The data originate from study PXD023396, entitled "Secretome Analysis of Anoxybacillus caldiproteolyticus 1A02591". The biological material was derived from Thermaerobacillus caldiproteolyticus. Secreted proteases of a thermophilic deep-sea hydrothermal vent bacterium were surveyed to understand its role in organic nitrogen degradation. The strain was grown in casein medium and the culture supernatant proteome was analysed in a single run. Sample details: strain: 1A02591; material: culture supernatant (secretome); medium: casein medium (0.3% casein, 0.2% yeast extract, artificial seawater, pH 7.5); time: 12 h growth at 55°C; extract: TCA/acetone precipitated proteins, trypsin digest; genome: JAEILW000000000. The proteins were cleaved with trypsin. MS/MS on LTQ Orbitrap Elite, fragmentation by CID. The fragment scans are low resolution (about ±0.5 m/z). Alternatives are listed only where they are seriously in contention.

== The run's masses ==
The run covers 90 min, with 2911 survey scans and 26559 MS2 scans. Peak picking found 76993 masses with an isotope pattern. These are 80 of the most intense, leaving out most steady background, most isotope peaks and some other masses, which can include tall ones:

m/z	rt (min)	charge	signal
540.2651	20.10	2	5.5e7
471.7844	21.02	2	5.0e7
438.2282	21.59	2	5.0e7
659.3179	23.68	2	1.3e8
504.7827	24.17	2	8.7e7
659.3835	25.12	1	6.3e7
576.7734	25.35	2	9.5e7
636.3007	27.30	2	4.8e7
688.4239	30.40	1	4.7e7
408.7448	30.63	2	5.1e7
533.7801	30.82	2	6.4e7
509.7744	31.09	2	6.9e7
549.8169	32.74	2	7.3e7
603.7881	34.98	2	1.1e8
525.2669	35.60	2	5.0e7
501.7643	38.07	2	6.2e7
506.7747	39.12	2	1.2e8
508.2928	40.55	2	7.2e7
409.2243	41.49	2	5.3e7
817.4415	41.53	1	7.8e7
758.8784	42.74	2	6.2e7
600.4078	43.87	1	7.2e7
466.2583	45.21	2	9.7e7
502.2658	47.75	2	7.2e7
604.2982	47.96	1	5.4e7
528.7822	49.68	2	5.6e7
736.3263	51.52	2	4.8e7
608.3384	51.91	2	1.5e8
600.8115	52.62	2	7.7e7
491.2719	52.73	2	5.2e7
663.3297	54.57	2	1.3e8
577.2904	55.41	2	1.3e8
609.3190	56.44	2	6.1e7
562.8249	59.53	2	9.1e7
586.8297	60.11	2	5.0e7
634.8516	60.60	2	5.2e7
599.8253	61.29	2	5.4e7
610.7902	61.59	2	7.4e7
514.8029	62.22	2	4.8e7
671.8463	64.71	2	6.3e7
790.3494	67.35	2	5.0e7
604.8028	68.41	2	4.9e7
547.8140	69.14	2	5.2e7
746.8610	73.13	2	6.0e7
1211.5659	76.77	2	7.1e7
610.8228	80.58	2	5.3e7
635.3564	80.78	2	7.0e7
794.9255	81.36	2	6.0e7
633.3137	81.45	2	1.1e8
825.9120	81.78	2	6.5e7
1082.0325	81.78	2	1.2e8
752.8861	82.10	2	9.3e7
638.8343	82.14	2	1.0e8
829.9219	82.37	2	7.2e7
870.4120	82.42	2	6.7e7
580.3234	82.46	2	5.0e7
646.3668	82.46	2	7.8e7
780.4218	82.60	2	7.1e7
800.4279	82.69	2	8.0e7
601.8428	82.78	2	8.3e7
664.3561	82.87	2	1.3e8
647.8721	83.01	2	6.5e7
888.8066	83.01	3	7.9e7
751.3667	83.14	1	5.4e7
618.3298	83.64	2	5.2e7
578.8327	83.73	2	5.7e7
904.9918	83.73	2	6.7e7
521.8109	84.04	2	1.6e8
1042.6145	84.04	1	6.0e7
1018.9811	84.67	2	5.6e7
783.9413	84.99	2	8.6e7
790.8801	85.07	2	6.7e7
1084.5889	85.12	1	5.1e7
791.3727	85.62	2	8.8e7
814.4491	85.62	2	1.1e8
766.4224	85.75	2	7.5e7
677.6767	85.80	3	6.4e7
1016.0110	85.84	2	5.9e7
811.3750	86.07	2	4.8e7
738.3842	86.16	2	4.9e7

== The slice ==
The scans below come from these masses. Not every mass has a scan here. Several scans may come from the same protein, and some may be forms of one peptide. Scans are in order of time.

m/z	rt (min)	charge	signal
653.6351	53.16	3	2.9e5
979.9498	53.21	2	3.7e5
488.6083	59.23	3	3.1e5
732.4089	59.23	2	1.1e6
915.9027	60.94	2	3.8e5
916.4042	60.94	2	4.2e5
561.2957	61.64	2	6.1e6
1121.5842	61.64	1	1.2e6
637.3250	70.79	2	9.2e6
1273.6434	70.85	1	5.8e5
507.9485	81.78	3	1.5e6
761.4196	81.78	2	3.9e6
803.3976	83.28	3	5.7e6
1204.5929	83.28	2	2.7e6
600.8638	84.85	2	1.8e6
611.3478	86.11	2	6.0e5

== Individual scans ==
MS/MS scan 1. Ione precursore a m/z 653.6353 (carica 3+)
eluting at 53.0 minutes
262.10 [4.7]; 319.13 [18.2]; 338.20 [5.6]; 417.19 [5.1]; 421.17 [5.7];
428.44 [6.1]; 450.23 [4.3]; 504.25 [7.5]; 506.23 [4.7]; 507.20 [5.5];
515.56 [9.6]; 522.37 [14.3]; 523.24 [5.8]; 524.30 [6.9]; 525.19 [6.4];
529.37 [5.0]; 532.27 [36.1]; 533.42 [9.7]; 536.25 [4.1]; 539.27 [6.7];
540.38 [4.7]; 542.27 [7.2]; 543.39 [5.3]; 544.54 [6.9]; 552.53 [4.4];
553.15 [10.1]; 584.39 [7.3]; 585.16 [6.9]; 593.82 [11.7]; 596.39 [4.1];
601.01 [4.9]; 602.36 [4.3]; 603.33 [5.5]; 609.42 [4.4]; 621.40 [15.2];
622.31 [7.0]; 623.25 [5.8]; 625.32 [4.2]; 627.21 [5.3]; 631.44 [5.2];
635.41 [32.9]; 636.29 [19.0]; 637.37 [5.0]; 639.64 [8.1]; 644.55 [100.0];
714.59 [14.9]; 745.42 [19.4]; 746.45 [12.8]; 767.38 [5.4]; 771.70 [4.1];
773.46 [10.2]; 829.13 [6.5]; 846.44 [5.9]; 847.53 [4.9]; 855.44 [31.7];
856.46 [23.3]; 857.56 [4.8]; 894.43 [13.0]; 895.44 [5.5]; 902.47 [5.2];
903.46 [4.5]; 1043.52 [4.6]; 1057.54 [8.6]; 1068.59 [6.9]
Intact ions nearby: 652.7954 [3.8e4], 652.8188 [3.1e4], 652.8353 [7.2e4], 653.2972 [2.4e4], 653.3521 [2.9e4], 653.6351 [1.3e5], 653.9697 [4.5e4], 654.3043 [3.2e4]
Interpreted peaks: y3 +NQR = 417.19, y4 +D = 532.27, y6 +QI = 773.46, y7 +E = 902.47, b7 = 894.43, b8 +Y = 1057.54, b8^2+ = 529.37, b9^2+ +E = 593.82, b11^2+ +QI = 714.59, b13^2+ +DN = 829.13, b7 13C = 895.44
Hits:
#1 KLC(+57.02)EEYAYEQIDNQR, probability 0.90
From: Isoleucine--tRNA ligase (ileS, A0A7V9Z528, Thermaerobacillus caldiproteolyticus)

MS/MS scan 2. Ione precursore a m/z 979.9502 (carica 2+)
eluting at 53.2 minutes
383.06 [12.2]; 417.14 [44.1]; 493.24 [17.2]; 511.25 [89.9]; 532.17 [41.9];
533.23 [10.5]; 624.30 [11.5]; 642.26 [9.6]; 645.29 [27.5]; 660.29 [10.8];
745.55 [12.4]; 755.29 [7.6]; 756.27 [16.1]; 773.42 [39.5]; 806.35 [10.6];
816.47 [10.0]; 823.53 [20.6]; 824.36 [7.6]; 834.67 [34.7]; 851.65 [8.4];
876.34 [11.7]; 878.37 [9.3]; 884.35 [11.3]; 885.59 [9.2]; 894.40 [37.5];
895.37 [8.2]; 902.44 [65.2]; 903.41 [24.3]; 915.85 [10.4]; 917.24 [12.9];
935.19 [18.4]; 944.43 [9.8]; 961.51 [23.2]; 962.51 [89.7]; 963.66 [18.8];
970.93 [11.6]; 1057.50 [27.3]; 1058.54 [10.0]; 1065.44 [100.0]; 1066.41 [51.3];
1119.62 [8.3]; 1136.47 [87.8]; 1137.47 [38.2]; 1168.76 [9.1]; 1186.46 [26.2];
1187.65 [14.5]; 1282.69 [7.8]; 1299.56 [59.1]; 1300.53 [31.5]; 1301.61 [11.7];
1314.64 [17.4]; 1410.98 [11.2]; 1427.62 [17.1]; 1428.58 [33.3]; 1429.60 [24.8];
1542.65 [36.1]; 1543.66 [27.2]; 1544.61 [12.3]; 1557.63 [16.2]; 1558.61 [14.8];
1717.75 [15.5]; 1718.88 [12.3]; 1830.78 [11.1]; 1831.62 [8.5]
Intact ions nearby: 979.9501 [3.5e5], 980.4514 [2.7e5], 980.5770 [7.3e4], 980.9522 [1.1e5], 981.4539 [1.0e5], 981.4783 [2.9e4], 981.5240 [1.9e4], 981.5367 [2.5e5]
Same neutral mass as scan 1, in a different charge state and at about the same time. The peaks in common include that scan's b7, b8, y3, y4, y6 and y7.
Interpreted peaks: y3 +NQR = 417.14, y4 +D = 532.17, y5 +I = 645.29, y6 +Q = 773.42, y7 +E = 902.44, y8 +Y = 1065.44, y9 +A = 1136.47, y10 +Y = 1299.56, y11 +E = 1428.58, y12 +E = 1557.63, y13 +C(+57.02) = 1717.75, y14 +L = 1830.78, y14^2+ = 915.85, b5 = 660.29, b7 +YA = 894.40, b8 +Y = 1057.50, b9 +E = 1186.46, b10 +Q = 1314.64, b11 +I = 1427.62, b12 +D = 1542.65, y6-18 = 755.29, y6-17 = 756.27, y7-18 = 884.35, y10-17 = 1282.69, b5-18 = 642.26, b6-17 = 806.35, b7-18 = 876.34, p-18^2+ = 970.93, b7 13C = 895.37, y7 13C = 903.41, b8 13C = 1058.54, y8 13C = 1066.41, y9 13C = 1137.47, b9 13C = 1187.65, y10 13C = 1300.53, y11 13C = 1429.60, b12 13C = 1543.66, y12 13C = 1558.61, y13 13C = 1718.88, y14 13C = 1831.62
Hits:
#1 KLC(+57.02)EEYAYEQIDNQR, probability 0.99
From: Isoleucine--tRNA ligase (ileS, A0A7V9Z528, Thermaerobacillus caldiproteolyticus)

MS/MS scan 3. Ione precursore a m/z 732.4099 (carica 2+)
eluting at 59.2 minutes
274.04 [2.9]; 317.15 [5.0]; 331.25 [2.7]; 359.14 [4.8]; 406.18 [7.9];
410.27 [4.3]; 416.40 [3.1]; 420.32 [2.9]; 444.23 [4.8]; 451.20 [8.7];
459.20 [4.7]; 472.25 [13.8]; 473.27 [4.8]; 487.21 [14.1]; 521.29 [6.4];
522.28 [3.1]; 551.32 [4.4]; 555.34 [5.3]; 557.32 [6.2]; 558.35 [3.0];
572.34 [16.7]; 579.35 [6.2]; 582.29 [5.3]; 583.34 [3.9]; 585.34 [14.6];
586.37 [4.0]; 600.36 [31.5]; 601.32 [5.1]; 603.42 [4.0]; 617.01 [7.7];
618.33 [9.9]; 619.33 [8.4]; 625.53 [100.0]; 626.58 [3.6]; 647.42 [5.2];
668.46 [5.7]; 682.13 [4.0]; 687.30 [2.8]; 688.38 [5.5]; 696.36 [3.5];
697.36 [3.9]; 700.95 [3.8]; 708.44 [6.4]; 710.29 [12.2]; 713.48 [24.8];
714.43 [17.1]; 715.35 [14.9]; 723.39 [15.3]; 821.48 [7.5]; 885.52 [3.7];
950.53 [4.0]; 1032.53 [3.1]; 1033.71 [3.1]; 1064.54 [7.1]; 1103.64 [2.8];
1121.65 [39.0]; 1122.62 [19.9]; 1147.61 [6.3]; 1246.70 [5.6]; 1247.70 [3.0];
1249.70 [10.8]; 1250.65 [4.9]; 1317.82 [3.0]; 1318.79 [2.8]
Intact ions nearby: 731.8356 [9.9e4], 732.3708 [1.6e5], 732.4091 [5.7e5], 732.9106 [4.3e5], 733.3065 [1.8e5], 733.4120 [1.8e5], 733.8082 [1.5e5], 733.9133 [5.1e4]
Interpreted peaks: y3 +VAK = 317.15, y4 +V = 416.40, y5 +Y = 579.35, y6 +E = 708.44, y7 +L = 821.48, y8 +E = 950.53, y9 +N = 1064.54, y10 +G = 1121.65, y11 +K = 1249.70, y11^2+ = 625.53, b8 = 885.52, b10 +YV = 1147.61, b11 +V = 1246.70, b12 +A = 1317.82, y10-18 = 1103.64, p-18^2+ = 723.39, y10 13C = 1122.62, b11 13C = 1247.70, y11 13C = 1250.65, b12 13C = 1318.79
Hits:
#1 TIKGNELEYVVAK, probability 0.99
From: Isoleucine--tRNA ligase (ileS, A0A7V9Z528, Thermaerobacillus caldiproteolyticus)

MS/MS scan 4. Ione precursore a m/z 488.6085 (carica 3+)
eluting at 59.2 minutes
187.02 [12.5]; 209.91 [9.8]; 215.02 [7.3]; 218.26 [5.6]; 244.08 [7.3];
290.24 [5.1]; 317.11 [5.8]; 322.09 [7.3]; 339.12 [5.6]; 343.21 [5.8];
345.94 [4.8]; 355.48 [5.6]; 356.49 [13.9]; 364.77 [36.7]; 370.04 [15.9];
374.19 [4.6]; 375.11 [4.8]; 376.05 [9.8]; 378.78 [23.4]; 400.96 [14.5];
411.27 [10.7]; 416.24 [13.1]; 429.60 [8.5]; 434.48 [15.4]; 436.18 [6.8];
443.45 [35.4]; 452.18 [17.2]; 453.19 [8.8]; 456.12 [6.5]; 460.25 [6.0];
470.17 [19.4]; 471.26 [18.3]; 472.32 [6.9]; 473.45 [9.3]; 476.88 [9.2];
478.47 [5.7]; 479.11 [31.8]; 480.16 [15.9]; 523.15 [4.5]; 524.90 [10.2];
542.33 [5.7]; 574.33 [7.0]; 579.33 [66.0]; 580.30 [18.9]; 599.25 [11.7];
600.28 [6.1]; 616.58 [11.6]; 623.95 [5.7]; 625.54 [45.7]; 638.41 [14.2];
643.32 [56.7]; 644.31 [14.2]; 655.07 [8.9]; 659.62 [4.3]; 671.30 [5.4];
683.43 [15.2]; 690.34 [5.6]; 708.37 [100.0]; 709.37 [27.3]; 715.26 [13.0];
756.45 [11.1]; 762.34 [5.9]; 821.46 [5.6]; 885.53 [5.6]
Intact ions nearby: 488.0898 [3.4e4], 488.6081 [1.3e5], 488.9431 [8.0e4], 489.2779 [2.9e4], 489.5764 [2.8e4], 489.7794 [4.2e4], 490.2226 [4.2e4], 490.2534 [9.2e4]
Same neutral mass as scan 3, in a different charge state and at about the same time. Recurring here: that scan's b8, y3, y4, y5, y6, y7 and y11^2+.
Interpreted peaks: y2 +AK = 218.26, y3 +V = 317.11, y4 +V = 416.24, y5 +Y = 579.33, y5^2+ = 290.24, y6 +E = 708.37, y7 +L = 821.46, y7^2+ = 411.27, y11^2+ = 625.54, b2 +TI = 215.02, b3 +K = 343.21, b6 +GNE = 643.32, b6^2+ = 322.09, b7 +L = 756.45, b7^2+ = 378.78, b8 +E = 885.53, b8^2+ = 443.45, b9^2+ +Y = 524.90, b10^2+ +V = 574.33, b11^2+ +V = 623.95, b12^2+ +A = 659.62, a2 = 187.02, y5 13C = 580.30, b6 13C = 644.31, y6 13C = 709.37
Hits:
#1 TIKGNELEYVVAK, probability 0.99
From: Isoleucine--tRNA ligase (ileS, A0A7V9Z528, Thermaerobacillus caldiproteolyticus)

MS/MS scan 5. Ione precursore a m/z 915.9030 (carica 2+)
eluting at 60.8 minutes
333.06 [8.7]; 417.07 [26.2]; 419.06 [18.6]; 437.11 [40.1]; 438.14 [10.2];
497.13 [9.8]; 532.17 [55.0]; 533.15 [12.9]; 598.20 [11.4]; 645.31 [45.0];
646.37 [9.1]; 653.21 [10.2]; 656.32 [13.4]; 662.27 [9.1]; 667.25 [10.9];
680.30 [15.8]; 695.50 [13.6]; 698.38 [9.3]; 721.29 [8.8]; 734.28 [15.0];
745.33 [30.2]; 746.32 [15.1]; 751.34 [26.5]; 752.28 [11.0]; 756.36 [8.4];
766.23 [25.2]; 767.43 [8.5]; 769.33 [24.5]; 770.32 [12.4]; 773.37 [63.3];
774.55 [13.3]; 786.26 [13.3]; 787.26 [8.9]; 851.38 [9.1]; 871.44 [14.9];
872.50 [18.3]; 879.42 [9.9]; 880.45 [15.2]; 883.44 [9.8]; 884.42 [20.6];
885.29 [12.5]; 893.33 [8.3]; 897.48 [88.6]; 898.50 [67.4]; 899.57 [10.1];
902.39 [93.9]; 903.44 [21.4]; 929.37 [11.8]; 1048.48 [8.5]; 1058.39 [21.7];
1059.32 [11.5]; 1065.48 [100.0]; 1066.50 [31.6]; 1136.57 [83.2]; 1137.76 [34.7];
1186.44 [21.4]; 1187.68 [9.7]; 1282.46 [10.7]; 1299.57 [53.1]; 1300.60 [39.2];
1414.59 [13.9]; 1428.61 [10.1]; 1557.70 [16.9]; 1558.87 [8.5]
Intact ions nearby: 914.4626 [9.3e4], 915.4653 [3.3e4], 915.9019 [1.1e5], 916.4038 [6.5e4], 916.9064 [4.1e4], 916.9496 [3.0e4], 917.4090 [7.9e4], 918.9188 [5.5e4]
Relative to scan 1, the neutral mass is about 128.09 Da lighter. The peaks in common include scan 1's y3, y6 and y7. Moved by the same mass: that scan's b7 to 766.23 (b6 here), b8 to 929.37 (b7 here).
Interpreted peaks: y3 +NQR = 417.07, y5 +ID = 645.31, y6 +Q = 773.37, y7 +E = 902.39, y8 +Y = 1065.48, y9 +A = 1136.57, y10 +Y = 1299.57, y11 +E = 1428.61, y12 +E = 1557.70, b6 = 766.23, b7 +Y = 929.37, b8 +E = 1058.39, b9 +Q = 1186.44, b11 +ID = 1414.59, y6-17 = 756.36, y7-18 = 884.42, y8-17 = 1048.48, b10-17 = 1282.46, a5 = 667.25, b4 or y4 = 532.17, y5 13C = 646.37, b6 13C = 767.43, y6 13C = 774.55, y7-18 13C = 885.29, y7 13C = 903.44, b8 13C = 1059.32, y8 13C = 1066.50, y9 13C = 1137.76, y10 13C = 1300.60, y12 13C = 1558.87
Hits:
#1 LC(+57.02)EEYAYEQIDNQR, probability 0.99
From: Isoleucine--tRNA ligase (ileS, A0A7V9Z528, Thermaerobacillus caldiproteolyticus)

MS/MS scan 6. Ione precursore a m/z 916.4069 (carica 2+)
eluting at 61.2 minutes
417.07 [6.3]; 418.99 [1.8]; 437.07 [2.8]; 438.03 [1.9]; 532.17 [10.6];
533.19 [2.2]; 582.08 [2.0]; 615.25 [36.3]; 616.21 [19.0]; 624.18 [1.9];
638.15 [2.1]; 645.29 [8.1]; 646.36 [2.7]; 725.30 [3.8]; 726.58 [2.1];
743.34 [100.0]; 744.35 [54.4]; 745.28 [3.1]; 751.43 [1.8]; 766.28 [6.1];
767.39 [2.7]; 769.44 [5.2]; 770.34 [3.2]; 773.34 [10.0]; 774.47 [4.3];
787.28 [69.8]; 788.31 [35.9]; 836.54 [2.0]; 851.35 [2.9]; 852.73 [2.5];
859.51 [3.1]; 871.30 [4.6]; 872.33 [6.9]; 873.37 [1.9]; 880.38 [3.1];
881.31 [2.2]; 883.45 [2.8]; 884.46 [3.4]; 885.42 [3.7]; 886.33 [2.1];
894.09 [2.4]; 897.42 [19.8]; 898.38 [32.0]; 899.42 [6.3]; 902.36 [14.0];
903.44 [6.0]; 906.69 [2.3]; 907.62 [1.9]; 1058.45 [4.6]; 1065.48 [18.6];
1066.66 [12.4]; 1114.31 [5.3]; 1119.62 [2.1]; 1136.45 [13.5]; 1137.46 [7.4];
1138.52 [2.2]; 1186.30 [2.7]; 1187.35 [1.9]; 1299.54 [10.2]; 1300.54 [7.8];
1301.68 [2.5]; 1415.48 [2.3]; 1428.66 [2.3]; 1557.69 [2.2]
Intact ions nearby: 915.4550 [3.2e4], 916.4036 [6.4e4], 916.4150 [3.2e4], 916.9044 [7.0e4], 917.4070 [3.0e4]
Interpreted peaks: y3 +NQR = 417.07, y5 +ID = 645.29, y6 +Q = 773.34, y7 +E = 902.36, y8 +Y = 1065.48, y9 +A = 1136.45, y11 +EY = 1428.66, y12 +E = 1557.69, y13^2+ +C(+57.02) = 859.51, b6 = 766.28, b8 +YE = 1058.45, b9 +Q = 1186.30, y7-18 = 884.46, y7-17 = 885.42, b4 or y4 = 532.17, y10 or b10 = 1299.54, y5 13C = 646.36, b6 13C = 767.39, y6 13C = 774.47, y7-17 13C = 886.33, y7 13C = 903.44, y8 13C = 1066.66, y9 13C = 1137.46, b9 13C = 1187.35
Hits:
#1 LC(+57.02)EEYAYEQIDNQR as its M+1 isotope, probability 0.99
From: Isoleucine--tRNA ligase (ileS, A0A7V9Z528, Thermaerobacillus caldiproteolyticus)

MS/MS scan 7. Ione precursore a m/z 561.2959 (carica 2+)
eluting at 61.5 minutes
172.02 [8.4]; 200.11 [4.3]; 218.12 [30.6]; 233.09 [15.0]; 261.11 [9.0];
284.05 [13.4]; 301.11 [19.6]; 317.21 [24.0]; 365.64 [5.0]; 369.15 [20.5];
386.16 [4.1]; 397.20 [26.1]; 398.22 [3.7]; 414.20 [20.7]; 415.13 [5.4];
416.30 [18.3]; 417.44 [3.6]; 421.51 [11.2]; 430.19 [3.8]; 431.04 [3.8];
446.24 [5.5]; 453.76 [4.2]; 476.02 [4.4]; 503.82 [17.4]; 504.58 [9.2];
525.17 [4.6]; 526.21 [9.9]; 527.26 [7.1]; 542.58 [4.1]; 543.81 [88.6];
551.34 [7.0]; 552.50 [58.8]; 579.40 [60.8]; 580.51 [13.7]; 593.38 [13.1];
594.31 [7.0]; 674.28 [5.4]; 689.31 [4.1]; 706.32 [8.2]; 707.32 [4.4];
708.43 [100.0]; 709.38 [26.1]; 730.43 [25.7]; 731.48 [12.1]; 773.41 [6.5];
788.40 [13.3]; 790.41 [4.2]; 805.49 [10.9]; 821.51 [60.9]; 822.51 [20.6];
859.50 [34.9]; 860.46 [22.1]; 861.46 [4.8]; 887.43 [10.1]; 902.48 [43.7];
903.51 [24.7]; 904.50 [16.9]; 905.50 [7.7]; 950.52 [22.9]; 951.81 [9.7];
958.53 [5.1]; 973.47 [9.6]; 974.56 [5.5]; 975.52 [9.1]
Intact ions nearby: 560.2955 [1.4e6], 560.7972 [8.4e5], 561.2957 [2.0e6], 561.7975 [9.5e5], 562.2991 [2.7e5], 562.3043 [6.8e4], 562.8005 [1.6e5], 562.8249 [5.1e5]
Compared with scan 4, the neutral mass is about 342.23 Da lighter. Shared peaks include scan 4's y2, y3, y4, y5, y6 and y7. Shifted by that mass: scan 4's b6 to 301.11 (b3 here), b7 to 414.20 (b4 here).
Interpreted peaks: y2 +AK = 218.12, y3 +V = 317.21, y4 +V = 416.30, y5 +Y = 579.40, y6 +E = 708.43, y7 +L = 821.51, y8 +E = 950.52, b2 +GN = 172.02, b3 +E = 301.11, b4 +L = 414.20, b6 +EY = 706.32, b7 +V = 805.49, b9 +VA = 975.52, y2-18 = 200.11, b3-17 = 284.05, b4-17 = 397.20, b5-18 = 525.17, b5-17 = 526.21, b6-17 = 689.31, b7-17 = 788.40, b8-17 = 887.43, b9-17 = 958.53, a4 = 386.16, p-18^2+ = 552.50, b4 13C = 415.13, y4 13C = 417.44, y5 13C = 580.51, b6 13C = 707.32, y6 13C = 709.38, y7 13C = 822.51
Hits:
#1 GNELEYVVAK, probability 0.99
From: Isoleucine--tRNA ligase (ileS, A0A7V9Z528, Thermaerobacillus caldiproteolyticus)

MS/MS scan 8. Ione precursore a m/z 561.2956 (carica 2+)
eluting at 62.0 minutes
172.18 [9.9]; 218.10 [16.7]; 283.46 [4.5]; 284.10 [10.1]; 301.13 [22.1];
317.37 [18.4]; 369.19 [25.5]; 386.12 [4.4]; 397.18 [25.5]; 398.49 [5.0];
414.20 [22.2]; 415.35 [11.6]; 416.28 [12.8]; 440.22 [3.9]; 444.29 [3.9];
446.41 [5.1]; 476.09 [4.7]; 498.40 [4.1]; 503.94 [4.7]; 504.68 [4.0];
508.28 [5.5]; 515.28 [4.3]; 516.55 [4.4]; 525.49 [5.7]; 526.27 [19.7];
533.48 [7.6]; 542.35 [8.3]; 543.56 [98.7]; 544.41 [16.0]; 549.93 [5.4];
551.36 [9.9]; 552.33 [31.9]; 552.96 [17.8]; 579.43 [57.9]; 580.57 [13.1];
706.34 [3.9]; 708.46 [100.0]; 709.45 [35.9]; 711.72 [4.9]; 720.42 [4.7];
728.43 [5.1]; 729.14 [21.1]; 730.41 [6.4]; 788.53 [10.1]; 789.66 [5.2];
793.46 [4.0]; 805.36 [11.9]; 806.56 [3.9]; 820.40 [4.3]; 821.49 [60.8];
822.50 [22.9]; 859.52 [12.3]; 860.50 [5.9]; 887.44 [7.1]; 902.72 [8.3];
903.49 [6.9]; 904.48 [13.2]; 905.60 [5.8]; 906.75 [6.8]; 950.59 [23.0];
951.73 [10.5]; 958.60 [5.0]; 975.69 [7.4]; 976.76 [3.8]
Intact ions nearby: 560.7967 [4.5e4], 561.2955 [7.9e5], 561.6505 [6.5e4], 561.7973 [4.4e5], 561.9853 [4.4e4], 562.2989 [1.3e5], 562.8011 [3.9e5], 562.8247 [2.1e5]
Same precursor as scan 7. The peaks in common include that scan's b7, y2, y3, y4, y5, y6, y7 and y8.
Interpreted peaks: y2 +AK = 218.10, y3 +V = 317.37, y4 +V = 416.28, y5 +Y = 579.43, y6 +E = 708.46, y7 +L = 821.49, y8 +E = 950.59, b2 +GN = 172.18, b3 +E = 301.13, b4 +L = 414.20, b6 +EY = 706.34, b7 +V = 805.36, b8 +V = 904.48, b3-17 = 284.10, b4-17 = 397.18, b5-17 = 526.27, b8-17 = 887.44, a5 = 515.28, p-18^2+ = 552.33, y5 13C = 580.57, y6 13C = 709.45, b7 13C = 806.56, y7 13C = 822.50, b8 13C = 905.60, y8 13C = 951.73
Hits:
#1 GNELEYVVAK, probability 0.99
From: Isoleucine--tRNA ligase (ileS, A0A7V9Z528, Thermaerobacillus caldiproteolyticus)

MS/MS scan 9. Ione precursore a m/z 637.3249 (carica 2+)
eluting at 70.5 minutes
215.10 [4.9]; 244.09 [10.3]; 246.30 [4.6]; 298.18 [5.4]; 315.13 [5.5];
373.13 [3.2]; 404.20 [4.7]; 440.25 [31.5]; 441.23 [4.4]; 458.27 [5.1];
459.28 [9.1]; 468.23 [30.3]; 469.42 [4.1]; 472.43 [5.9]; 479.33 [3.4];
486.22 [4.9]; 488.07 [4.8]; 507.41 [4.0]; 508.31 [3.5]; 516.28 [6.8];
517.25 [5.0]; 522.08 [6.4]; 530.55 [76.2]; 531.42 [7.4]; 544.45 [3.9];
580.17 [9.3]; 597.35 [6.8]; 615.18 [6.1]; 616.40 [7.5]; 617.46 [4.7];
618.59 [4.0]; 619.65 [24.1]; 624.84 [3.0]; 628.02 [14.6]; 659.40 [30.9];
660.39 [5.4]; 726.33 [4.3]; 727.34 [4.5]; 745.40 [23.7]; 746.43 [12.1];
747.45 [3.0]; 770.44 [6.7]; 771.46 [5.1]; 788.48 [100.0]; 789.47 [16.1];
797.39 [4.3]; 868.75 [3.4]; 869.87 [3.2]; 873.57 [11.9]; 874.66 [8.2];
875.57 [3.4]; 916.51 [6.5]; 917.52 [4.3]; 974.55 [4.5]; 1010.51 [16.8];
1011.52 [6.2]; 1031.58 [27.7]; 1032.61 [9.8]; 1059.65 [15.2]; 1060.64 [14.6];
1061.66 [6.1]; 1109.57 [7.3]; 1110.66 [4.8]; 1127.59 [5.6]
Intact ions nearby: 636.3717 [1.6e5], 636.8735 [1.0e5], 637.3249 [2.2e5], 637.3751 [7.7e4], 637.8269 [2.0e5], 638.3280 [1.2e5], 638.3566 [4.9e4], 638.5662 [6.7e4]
Interpreted peaks: y2 +VK = 246.30, y4 +NV = 459.28, y5 +A = 530.55, y6 +E = 659.40, y7 +E = 788.48, y8 +W = 974.55, y9 +G = 1031.58, y9^2+ = 516.28, b4 = 486.22, y7-18 = 770.44, b4-18 = 468.23, b5-18 = 597.35, b6-18 = 726.33, b7-18 = 797.39, b9-18 = 1010.51, b10-18 = 1109.57, a2 = 215.10, a4 = 458.27, b4-18 13C = 469.42, y5 13C = 531.42, y6 13C = 660.39, y7 13C = 789.47, y9 13C = 1032.61
Hits:
#1 EIGWEEANVVK, probability 0.99
From: Isoleucine--tRNA ligase (ileS, A0A7V9Z528, Thermaerobacillus caldiproteolyticus)

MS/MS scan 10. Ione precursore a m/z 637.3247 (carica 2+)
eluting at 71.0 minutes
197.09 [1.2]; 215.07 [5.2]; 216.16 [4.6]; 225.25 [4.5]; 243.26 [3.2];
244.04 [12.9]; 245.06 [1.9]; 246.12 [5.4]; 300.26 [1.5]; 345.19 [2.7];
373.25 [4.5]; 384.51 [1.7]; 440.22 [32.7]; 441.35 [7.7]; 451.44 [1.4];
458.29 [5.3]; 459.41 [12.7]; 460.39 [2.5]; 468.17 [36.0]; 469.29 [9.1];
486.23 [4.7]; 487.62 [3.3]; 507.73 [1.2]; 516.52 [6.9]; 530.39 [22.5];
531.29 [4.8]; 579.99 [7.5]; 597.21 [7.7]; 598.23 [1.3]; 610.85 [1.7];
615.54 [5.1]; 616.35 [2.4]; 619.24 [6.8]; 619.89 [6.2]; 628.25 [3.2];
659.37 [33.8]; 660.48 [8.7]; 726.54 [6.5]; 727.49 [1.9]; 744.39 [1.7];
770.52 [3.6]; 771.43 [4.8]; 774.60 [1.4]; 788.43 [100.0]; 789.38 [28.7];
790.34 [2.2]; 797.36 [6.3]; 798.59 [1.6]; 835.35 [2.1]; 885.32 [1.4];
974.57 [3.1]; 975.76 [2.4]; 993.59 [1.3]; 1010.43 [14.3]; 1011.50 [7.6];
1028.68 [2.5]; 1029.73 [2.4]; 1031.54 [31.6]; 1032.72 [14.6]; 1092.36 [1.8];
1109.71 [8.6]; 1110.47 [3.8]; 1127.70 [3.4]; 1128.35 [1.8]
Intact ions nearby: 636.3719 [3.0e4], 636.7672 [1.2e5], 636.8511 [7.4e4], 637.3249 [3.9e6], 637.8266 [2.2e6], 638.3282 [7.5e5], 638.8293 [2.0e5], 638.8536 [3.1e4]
Same precursor as scan 9 and at about the same time. Shared peaks include scan 9's b4, y2, y4, y5, y6, y7, y8 and y9.
Interpreted peaks: y2 +VK = 246.12, y3 +V = 345.19, y4 +N = 459.41, y5 +A = 530.39, y6 +E = 659.37, y7 +E = 788.43, y8 +W = 974.57, y9 +G = 1031.54, b2 +EI = 243.26, b4 +GW = 486.23, y7-18 = 770.52, y7-17 = 771.43, b2-18 = 225.25, b4-18 = 468.17, b5-18 = 597.21, b7-18 = 797.36, b9-18 = 1010.43, a2 = 215.07, a4 = 458.29, y4 13C = 460.39, b4-18 13C = 469.29, y5 13C = 531.29, b5-18 13C = 598.23, y6 13C = 660.48, y7 13C = 789.38, y8 13C = 975.76, y9 13C = 1032.72
Hits:
#1 EIGWEEANVVK, probability 0.99
From: Isoleucine--tRNA ligase (ileS, A0A7V9Z528, Thermaerobacillus caldiproteolyticus)

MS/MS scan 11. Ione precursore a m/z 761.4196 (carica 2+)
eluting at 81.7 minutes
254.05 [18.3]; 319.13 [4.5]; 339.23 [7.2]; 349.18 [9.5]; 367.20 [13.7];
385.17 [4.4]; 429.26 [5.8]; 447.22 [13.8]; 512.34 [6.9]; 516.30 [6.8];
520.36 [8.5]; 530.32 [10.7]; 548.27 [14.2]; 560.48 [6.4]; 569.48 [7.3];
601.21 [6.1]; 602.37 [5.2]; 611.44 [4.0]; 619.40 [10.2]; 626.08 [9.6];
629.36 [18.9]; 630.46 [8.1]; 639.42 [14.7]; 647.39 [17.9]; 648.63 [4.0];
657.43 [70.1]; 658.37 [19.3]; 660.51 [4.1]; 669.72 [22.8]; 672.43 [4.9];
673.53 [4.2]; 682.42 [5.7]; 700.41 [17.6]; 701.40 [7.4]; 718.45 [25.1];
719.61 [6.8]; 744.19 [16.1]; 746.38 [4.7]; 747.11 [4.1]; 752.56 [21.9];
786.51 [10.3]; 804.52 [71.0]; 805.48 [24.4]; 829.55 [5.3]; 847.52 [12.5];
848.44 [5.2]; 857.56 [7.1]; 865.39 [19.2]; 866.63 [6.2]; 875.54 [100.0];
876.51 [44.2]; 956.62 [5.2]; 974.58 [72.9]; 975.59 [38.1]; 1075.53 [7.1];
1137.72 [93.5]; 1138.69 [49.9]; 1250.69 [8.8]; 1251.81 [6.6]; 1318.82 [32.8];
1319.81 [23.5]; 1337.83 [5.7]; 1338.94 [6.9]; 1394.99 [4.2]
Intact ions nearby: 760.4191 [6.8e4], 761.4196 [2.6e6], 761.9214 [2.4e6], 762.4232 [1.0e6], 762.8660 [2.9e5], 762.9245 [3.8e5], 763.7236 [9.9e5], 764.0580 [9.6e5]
Interpreted peaks: y3 +DGK = 319.13, y4 +K = 447.22, y6 +PI = 657.43, y7 +F = 804.52, y8 +A = 875.54, y9 +V = 974.58, y10 +Y = 1137.72, y10^2+ = 569.48, y11 +I = 1250.69, y11^2+ = 626.08, y12 +S = 1337.83, y12^2+ = 669.72, b4 = 385.17, b5 +Y = 548.27, b6 +V = 647.39, b7 +A = 718.45, b8 +F = 865.39, b10 +PI = 1075.53, b12 +KD = 1318.82, y6-18 = 639.42, y7-18 = 786.51, y8-18 = 857.56, y9-18 = 956.62, b3-18 = 254.05, b4-18 = 367.20, b5-18 = 530.32, b6-18 = 629.36, b7-18 = 700.41, b8-18 = 847.52, a5 = 520.36, a6 = 619.40, p-18^2+ = 752.56, b6-18 13C = 630.46, y6 13C = 658.37, b7 13C = 719.61, y7 13C = 805.48, b8-18 13C = 848.44, y8 13C = 876.51, y9 13C = 975.59, y10 13C = 1138.69, y11 13C = 1251.81
Hits:
#1 SPSIYVAFPIKDGK, probability 0.99
From: Isoleucine--tRNA ligase (ileS, A0A7V9Z528, Thermaerobacillus caldiproteolyticus)

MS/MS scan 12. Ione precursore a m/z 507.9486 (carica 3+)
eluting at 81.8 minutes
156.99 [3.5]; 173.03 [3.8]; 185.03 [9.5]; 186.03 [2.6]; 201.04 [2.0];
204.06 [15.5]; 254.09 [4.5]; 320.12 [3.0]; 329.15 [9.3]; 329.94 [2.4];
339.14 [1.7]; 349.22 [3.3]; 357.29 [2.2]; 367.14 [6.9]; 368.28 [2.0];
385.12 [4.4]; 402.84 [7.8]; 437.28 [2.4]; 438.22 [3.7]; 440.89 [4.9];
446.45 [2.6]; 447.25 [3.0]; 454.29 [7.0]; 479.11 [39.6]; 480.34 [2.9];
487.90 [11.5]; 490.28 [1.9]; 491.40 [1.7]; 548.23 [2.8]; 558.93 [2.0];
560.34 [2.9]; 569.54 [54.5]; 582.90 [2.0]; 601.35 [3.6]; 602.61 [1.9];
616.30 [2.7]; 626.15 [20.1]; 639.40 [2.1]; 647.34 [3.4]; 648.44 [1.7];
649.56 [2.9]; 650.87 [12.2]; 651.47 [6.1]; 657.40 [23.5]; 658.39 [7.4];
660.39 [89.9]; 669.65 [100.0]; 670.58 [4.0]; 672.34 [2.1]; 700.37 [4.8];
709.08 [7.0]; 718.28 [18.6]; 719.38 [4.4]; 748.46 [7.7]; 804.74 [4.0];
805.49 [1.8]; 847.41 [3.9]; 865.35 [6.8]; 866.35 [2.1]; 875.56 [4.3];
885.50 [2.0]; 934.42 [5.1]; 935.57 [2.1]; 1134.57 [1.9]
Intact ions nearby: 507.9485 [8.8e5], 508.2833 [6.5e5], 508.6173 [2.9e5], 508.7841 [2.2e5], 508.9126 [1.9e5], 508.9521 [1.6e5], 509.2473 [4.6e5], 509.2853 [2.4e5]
Same neutral mass as scan 11, in a different charge state and at about the same time. Shared peaks include that scan's b7, b8, y4, y6, y8, y10^2+, y11^2+ and y12^2+.
Interpreted peaks: y2 +GK = 204.06, y4 +KD = 447.25, y6 +PI = 657.40, y6^2+ = 329.15, y7^2+ +F = 402.84, y8 +A = 875.56, y8^2+ = 438.22, y9^2+ +V = 487.90, y10^2+ +Y = 569.54, y11^2+ +I = 626.15, y12^2+ +S = 669.65, y13^3+ +P = 479.11, b2 +SP = 185.03, b4 +SI = 385.12, b5 +Y = 548.23, b6 +V = 647.34, b7 +A = 718.28, b8 +F = 865.35, y6-18 = 639.40, b3-18 = 254.09, b4-18 = 367.14, b8-18 = 847.41, b12-18^2+ = 650.87, a2 = 156.99, b4-18 13C = 368.28, b6 13C = 648.44, y6 13C = 658.39, b7 13C = 719.38, b8 13C = 866.35
Hits:
#1 SPSIYVAFPIKDGK, probability 0.99
From: Isoleucine--tRNA ligase (ileS, A0A7V9Z528, Thermaerobacillus caldiproteolyticus)

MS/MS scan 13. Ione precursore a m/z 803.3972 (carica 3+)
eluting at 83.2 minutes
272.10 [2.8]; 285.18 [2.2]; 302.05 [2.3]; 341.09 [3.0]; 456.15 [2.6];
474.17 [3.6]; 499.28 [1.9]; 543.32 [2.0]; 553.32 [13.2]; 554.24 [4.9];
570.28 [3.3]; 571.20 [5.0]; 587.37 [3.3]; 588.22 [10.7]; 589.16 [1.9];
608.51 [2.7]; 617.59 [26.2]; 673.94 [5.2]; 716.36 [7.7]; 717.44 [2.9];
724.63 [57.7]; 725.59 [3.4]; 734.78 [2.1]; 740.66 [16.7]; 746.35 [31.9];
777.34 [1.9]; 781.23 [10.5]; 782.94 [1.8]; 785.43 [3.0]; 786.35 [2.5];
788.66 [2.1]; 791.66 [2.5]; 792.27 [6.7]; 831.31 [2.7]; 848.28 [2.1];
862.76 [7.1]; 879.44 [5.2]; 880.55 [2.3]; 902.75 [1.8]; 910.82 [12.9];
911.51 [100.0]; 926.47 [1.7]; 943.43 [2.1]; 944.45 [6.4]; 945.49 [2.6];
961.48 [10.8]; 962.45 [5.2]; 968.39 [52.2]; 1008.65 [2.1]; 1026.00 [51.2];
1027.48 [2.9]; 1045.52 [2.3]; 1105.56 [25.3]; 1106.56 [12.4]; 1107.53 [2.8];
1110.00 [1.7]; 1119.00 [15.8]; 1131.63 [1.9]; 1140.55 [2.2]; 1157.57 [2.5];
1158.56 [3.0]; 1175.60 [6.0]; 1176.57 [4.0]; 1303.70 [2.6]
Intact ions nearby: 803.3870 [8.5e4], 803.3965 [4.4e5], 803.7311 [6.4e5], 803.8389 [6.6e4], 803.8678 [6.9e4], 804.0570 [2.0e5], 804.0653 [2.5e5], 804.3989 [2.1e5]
Interpreted peaks: y5 = 587.37, y6 +E = 716.36, y7 +Y = 879.44, y8 +E = 1008.65, y9 +P = 1105.56, y9^2+ = 553.32, y10^2+ +K = 617.59, y11^2+ +L = 673.94, y12^2+ +T = 724.63, y13^2+ +I = 781.23, y15^2+ +PY = 910.82, y16^2+ +N = 968.39, y17^2+ +D = 1026.00, y18^2+ +W = 1119.00, y18^3+ = 746.35, b4 = 474.17, b5 +N = 588.22, b7 +PY = 848.28, b8 +I = 961.48, b10 +TL = 1175.60, b11 +K = 1303.70, b3-18 = 341.09, b4-18 = 456.15, b5-17 = 571.20, b7-17 = 831.31, b8-18 = 943.43, b8-17 = 944.45, b9-17 = 1045.52, b10-18 = 1157.57, b10-17 = 1158.56, b5 13C = 589.16, y6 13C = 717.44, y7 13C = 880.55, b8-17 13C = 945.49, b8 13C = 962.45, y9 13C = 1106.56, b10 13C = 1176.57
Hits:
#1 GDWDNPYITLKPEYEAQQIK, probability 0.99
From: Isoleucine--tRNA ligase (ileS, A0A7V9Z528, Thermaerobacillus caldiproteolyticus)

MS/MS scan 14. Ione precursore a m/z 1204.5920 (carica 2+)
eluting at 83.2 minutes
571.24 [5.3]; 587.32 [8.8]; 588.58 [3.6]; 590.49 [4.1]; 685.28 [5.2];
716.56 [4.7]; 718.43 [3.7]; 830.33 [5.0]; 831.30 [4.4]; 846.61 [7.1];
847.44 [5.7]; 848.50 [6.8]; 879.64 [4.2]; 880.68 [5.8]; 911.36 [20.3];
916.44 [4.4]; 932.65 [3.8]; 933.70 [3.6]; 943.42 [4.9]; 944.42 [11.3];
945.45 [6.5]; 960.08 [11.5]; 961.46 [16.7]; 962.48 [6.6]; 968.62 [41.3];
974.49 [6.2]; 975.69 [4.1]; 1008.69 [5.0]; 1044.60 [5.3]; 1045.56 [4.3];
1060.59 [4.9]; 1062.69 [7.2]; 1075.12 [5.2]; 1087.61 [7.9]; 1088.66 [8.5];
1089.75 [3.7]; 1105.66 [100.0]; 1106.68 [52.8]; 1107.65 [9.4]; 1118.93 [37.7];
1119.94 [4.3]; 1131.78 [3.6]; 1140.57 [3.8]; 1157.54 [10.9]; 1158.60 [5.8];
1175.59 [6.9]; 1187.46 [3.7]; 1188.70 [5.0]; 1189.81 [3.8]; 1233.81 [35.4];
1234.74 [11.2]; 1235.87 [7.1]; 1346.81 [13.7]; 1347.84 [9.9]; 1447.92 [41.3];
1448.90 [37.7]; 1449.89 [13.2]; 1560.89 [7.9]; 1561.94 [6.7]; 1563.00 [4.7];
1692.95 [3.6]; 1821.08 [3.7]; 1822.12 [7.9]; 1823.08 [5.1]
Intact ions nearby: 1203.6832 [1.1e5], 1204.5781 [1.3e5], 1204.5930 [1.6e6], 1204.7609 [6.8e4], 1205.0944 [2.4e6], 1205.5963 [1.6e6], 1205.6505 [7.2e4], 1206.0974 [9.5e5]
Same neutral mass as scan 13, in a different charge state and at about the same time. The peaks in common include that scan's b8, b10, y5, y6, y7, y8, y9 and y18^2+.
Interpreted peaks: y5 = 587.32, y6 +E = 716.56, y7 +Y = 879.64, y8 +E = 1008.69, y9 +P = 1105.66, y10 +K = 1233.81, y11 +L = 1346.81, y12 +T = 1447.92, y13 +I = 1560.89, y15 +PY = 1821.08, y15^2+ = 911.36, y18^2+ +WDN = 1118.93, b6 = 685.28, b7 +Y = 848.50, b8 +I = 961.46, b9 +T = 1062.69, b10 +L = 1175.59, b14 = 1692.95, b15 +E = 1822.12, y9-18 = 1087.61, y9-17 = 1088.66, b5-17 = 571.24, b7-18 = 830.33, b8-18 = 943.42, b8-17 = 944.42, b9-18 = 1044.60, b10-18 = 1157.54, b8-17 13C = 945.45, b8 13C = 962.48, y9-17 13C = 1089.75, y9 13C = 1106.68, y10 13C = 1234.74, y11 13C = 1347.84, y12 13C = 1448.90, y13 13C = 1561.94, b15 13C = 1823.08
Hits:
#1 GDWDNPYITLKPEYEAQQIK, probability 0.99
From: Isoleucine--tRNA ligase (ileS, A0A7V9Z528, Thermaerobacillus caldiproteolyticus)

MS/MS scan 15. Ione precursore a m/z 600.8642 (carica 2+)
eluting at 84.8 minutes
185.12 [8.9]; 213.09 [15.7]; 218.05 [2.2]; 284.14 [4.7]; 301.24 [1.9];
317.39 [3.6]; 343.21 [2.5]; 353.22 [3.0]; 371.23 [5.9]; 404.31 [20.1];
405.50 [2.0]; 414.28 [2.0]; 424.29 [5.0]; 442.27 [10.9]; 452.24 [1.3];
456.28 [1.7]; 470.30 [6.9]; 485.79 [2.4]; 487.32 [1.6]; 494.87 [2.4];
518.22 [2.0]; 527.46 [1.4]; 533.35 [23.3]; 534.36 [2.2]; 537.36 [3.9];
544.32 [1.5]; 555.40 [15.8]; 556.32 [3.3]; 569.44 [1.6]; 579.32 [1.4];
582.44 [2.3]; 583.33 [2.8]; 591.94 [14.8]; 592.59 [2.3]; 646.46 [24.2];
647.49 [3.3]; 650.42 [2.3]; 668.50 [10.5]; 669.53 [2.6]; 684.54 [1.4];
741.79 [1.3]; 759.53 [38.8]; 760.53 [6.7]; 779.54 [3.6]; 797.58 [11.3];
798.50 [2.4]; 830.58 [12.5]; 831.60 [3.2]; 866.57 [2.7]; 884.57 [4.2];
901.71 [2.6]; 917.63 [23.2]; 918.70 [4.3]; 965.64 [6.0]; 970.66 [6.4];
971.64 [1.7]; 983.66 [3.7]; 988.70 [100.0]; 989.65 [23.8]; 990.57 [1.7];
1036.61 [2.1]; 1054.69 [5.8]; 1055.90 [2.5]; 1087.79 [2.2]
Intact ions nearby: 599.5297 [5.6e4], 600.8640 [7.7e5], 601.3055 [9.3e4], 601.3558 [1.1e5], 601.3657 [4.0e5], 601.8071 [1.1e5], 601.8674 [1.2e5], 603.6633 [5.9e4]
Interpreted peaks: y3 +VAK = 317.39, y4 +S = 404.31, y5 +E = 533.35, y6 +L = 646.46, y7 +L = 759.53, y8 +A = 830.58, y9 +S = 917.63, y10 +A = 988.70, y10^2+ = 494.87, y11 +V = 1087.79, b2 +IV = 213.09, b3 +A = 284.14, b4 +S = 371.23, b5 +A = 442.27, b6 +L = 555.40, b7 +L = 668.50, b8 +E = 797.58, b9 +S = 884.57, b10 +V = 983.66, b11 +A = 1054.69, y10-18 = 970.66, b4-18 = 353.22, b5-18 = 424.29, b6-18 = 537.36, b7-18 = 650.42, b8-18 = 779.54, b9-18 = 866.57, b10-18 = 965.64, b11-18 = 1036.61, a2 = 185.12, a4 = 343.21, a5 = 414.28, p-18^2+ = 591.94, y4 13C = 405.50, y5 13C = 534.36, b6 13C = 556.32, y6 13C = 647.49, b7 13C = 669.53, y7 13C = 760.53, b8 13C = 798.50, y8 13C = 831.60, y9 13C = 918.70, y10 13C = 989.65
Hits:
#1 IVASALLESVAK, probability 0.99
From: Isoleucine--tRNA ligase (ileS, A0A7V9Z528, Thermaerobacillus caldiproteolyticus)

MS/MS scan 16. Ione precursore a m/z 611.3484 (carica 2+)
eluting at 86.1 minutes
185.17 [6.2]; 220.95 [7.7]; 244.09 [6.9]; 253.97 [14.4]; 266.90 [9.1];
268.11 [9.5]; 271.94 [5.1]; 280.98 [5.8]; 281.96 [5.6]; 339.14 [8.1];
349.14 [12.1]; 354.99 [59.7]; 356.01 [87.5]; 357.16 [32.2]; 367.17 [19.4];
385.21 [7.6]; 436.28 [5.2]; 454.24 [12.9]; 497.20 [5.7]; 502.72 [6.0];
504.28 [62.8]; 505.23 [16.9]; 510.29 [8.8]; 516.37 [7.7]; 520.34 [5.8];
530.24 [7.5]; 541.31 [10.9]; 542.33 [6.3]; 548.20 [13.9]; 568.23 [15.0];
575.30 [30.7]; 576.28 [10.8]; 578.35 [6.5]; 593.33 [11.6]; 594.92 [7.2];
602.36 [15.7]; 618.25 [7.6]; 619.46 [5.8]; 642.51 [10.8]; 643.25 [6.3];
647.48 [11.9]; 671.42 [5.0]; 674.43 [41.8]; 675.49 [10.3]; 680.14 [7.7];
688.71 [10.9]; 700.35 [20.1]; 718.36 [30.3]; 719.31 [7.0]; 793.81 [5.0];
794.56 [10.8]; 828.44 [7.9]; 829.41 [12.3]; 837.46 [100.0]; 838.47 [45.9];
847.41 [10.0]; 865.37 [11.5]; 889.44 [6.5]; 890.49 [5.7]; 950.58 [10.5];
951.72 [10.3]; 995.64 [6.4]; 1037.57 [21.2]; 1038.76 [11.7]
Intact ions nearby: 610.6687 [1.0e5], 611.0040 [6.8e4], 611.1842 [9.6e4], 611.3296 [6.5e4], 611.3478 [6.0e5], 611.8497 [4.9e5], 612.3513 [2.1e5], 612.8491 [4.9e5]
Against scan 12, this peptide measures about 300.14 Da lighter. Recurring here: that scan's b2, b4, b5, b7 and b8. Moved by the same mass: scan 12's y8 to 575.30 (y5 here).
Interpreted peaks: y4 = 504.28, y5 +A = 575.30, y6 +V = 674.43, y7 +Y = 837.46, y8 +I = 950.58, y9 +S = 1037.57, b2 +SP = 185.17, b4 +SI = 385.21, b5 +Y = 548.20, b7 +VA = 718.36, b8 +F = 865.37, y3-18 = 339.14, y9-18^2+ = 510.29, b4-18 = 367.17, b5-18 = 530.24, b7-18 = 700.35, b8-18 = 847.41, a3 = 244.09, a5 = 520.34, p-18^2+ = 602.36, y4 13C = 505.23, y5 13C = 576.28, y6 13C = 675.49, b7 13C = 719.31, y7 13C = 838.47, y9 13C = 1038.76
Hits:
#1 SPSIYVAFPIK, probability 0.99
From: Isoleucine--tRNA ligase (ileS, A0A7V9Z528, Thermaerobacillus caldiproteolyticus)

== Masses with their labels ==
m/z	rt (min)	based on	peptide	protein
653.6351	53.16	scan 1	KLC(+57.02)EEYAYEQIDNQR	ileS
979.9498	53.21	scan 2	KLC(+57.02)EEYAYEQIDNQR	ileS
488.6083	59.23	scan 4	TIKGNELEYVVAK	ileS
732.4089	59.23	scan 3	TIKGNELEYVVAK	ileS
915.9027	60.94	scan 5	LC(+57.02)EEYAYEQIDNQR	ileS
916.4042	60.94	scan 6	LC(+57.02)EEYAYEQIDNQR as its M+1 isotope	ileS
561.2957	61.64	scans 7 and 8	GNELEYVVAK	ileS
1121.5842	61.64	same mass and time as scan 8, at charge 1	GNELEYVVAK	ileS
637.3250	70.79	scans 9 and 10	EIGWEEANVVK	ileS
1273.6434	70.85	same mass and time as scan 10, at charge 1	EIGWEEANVVK	ileS
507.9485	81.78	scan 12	SPSIYVAFPIKDGK	ileS
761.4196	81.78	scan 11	SPSIYVAFPIKDGK	ileS
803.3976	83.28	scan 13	GDWDNPYITLKPEYEAQQIK	ileS
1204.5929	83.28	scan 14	GDWDNPYITLKPEYEAQQIK	ileS
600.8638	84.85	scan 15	IVASALLESVAK	ileS
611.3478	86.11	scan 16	SPSIYVAFPIK	ileS

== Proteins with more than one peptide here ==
- Scans 1, 2, 3, 4, 5, 6, 7, 8, 9, 10, 11, 12, 13, 14, 15 and 16: 9 peptides of Isoleucine--tRNA ligase (ileS, A0A7V9Z528, Thermaerobacillus caldiproteolyticus). These scans cover residues 123-137, 147-166, 206-219 and 263-298 of its 924 residues.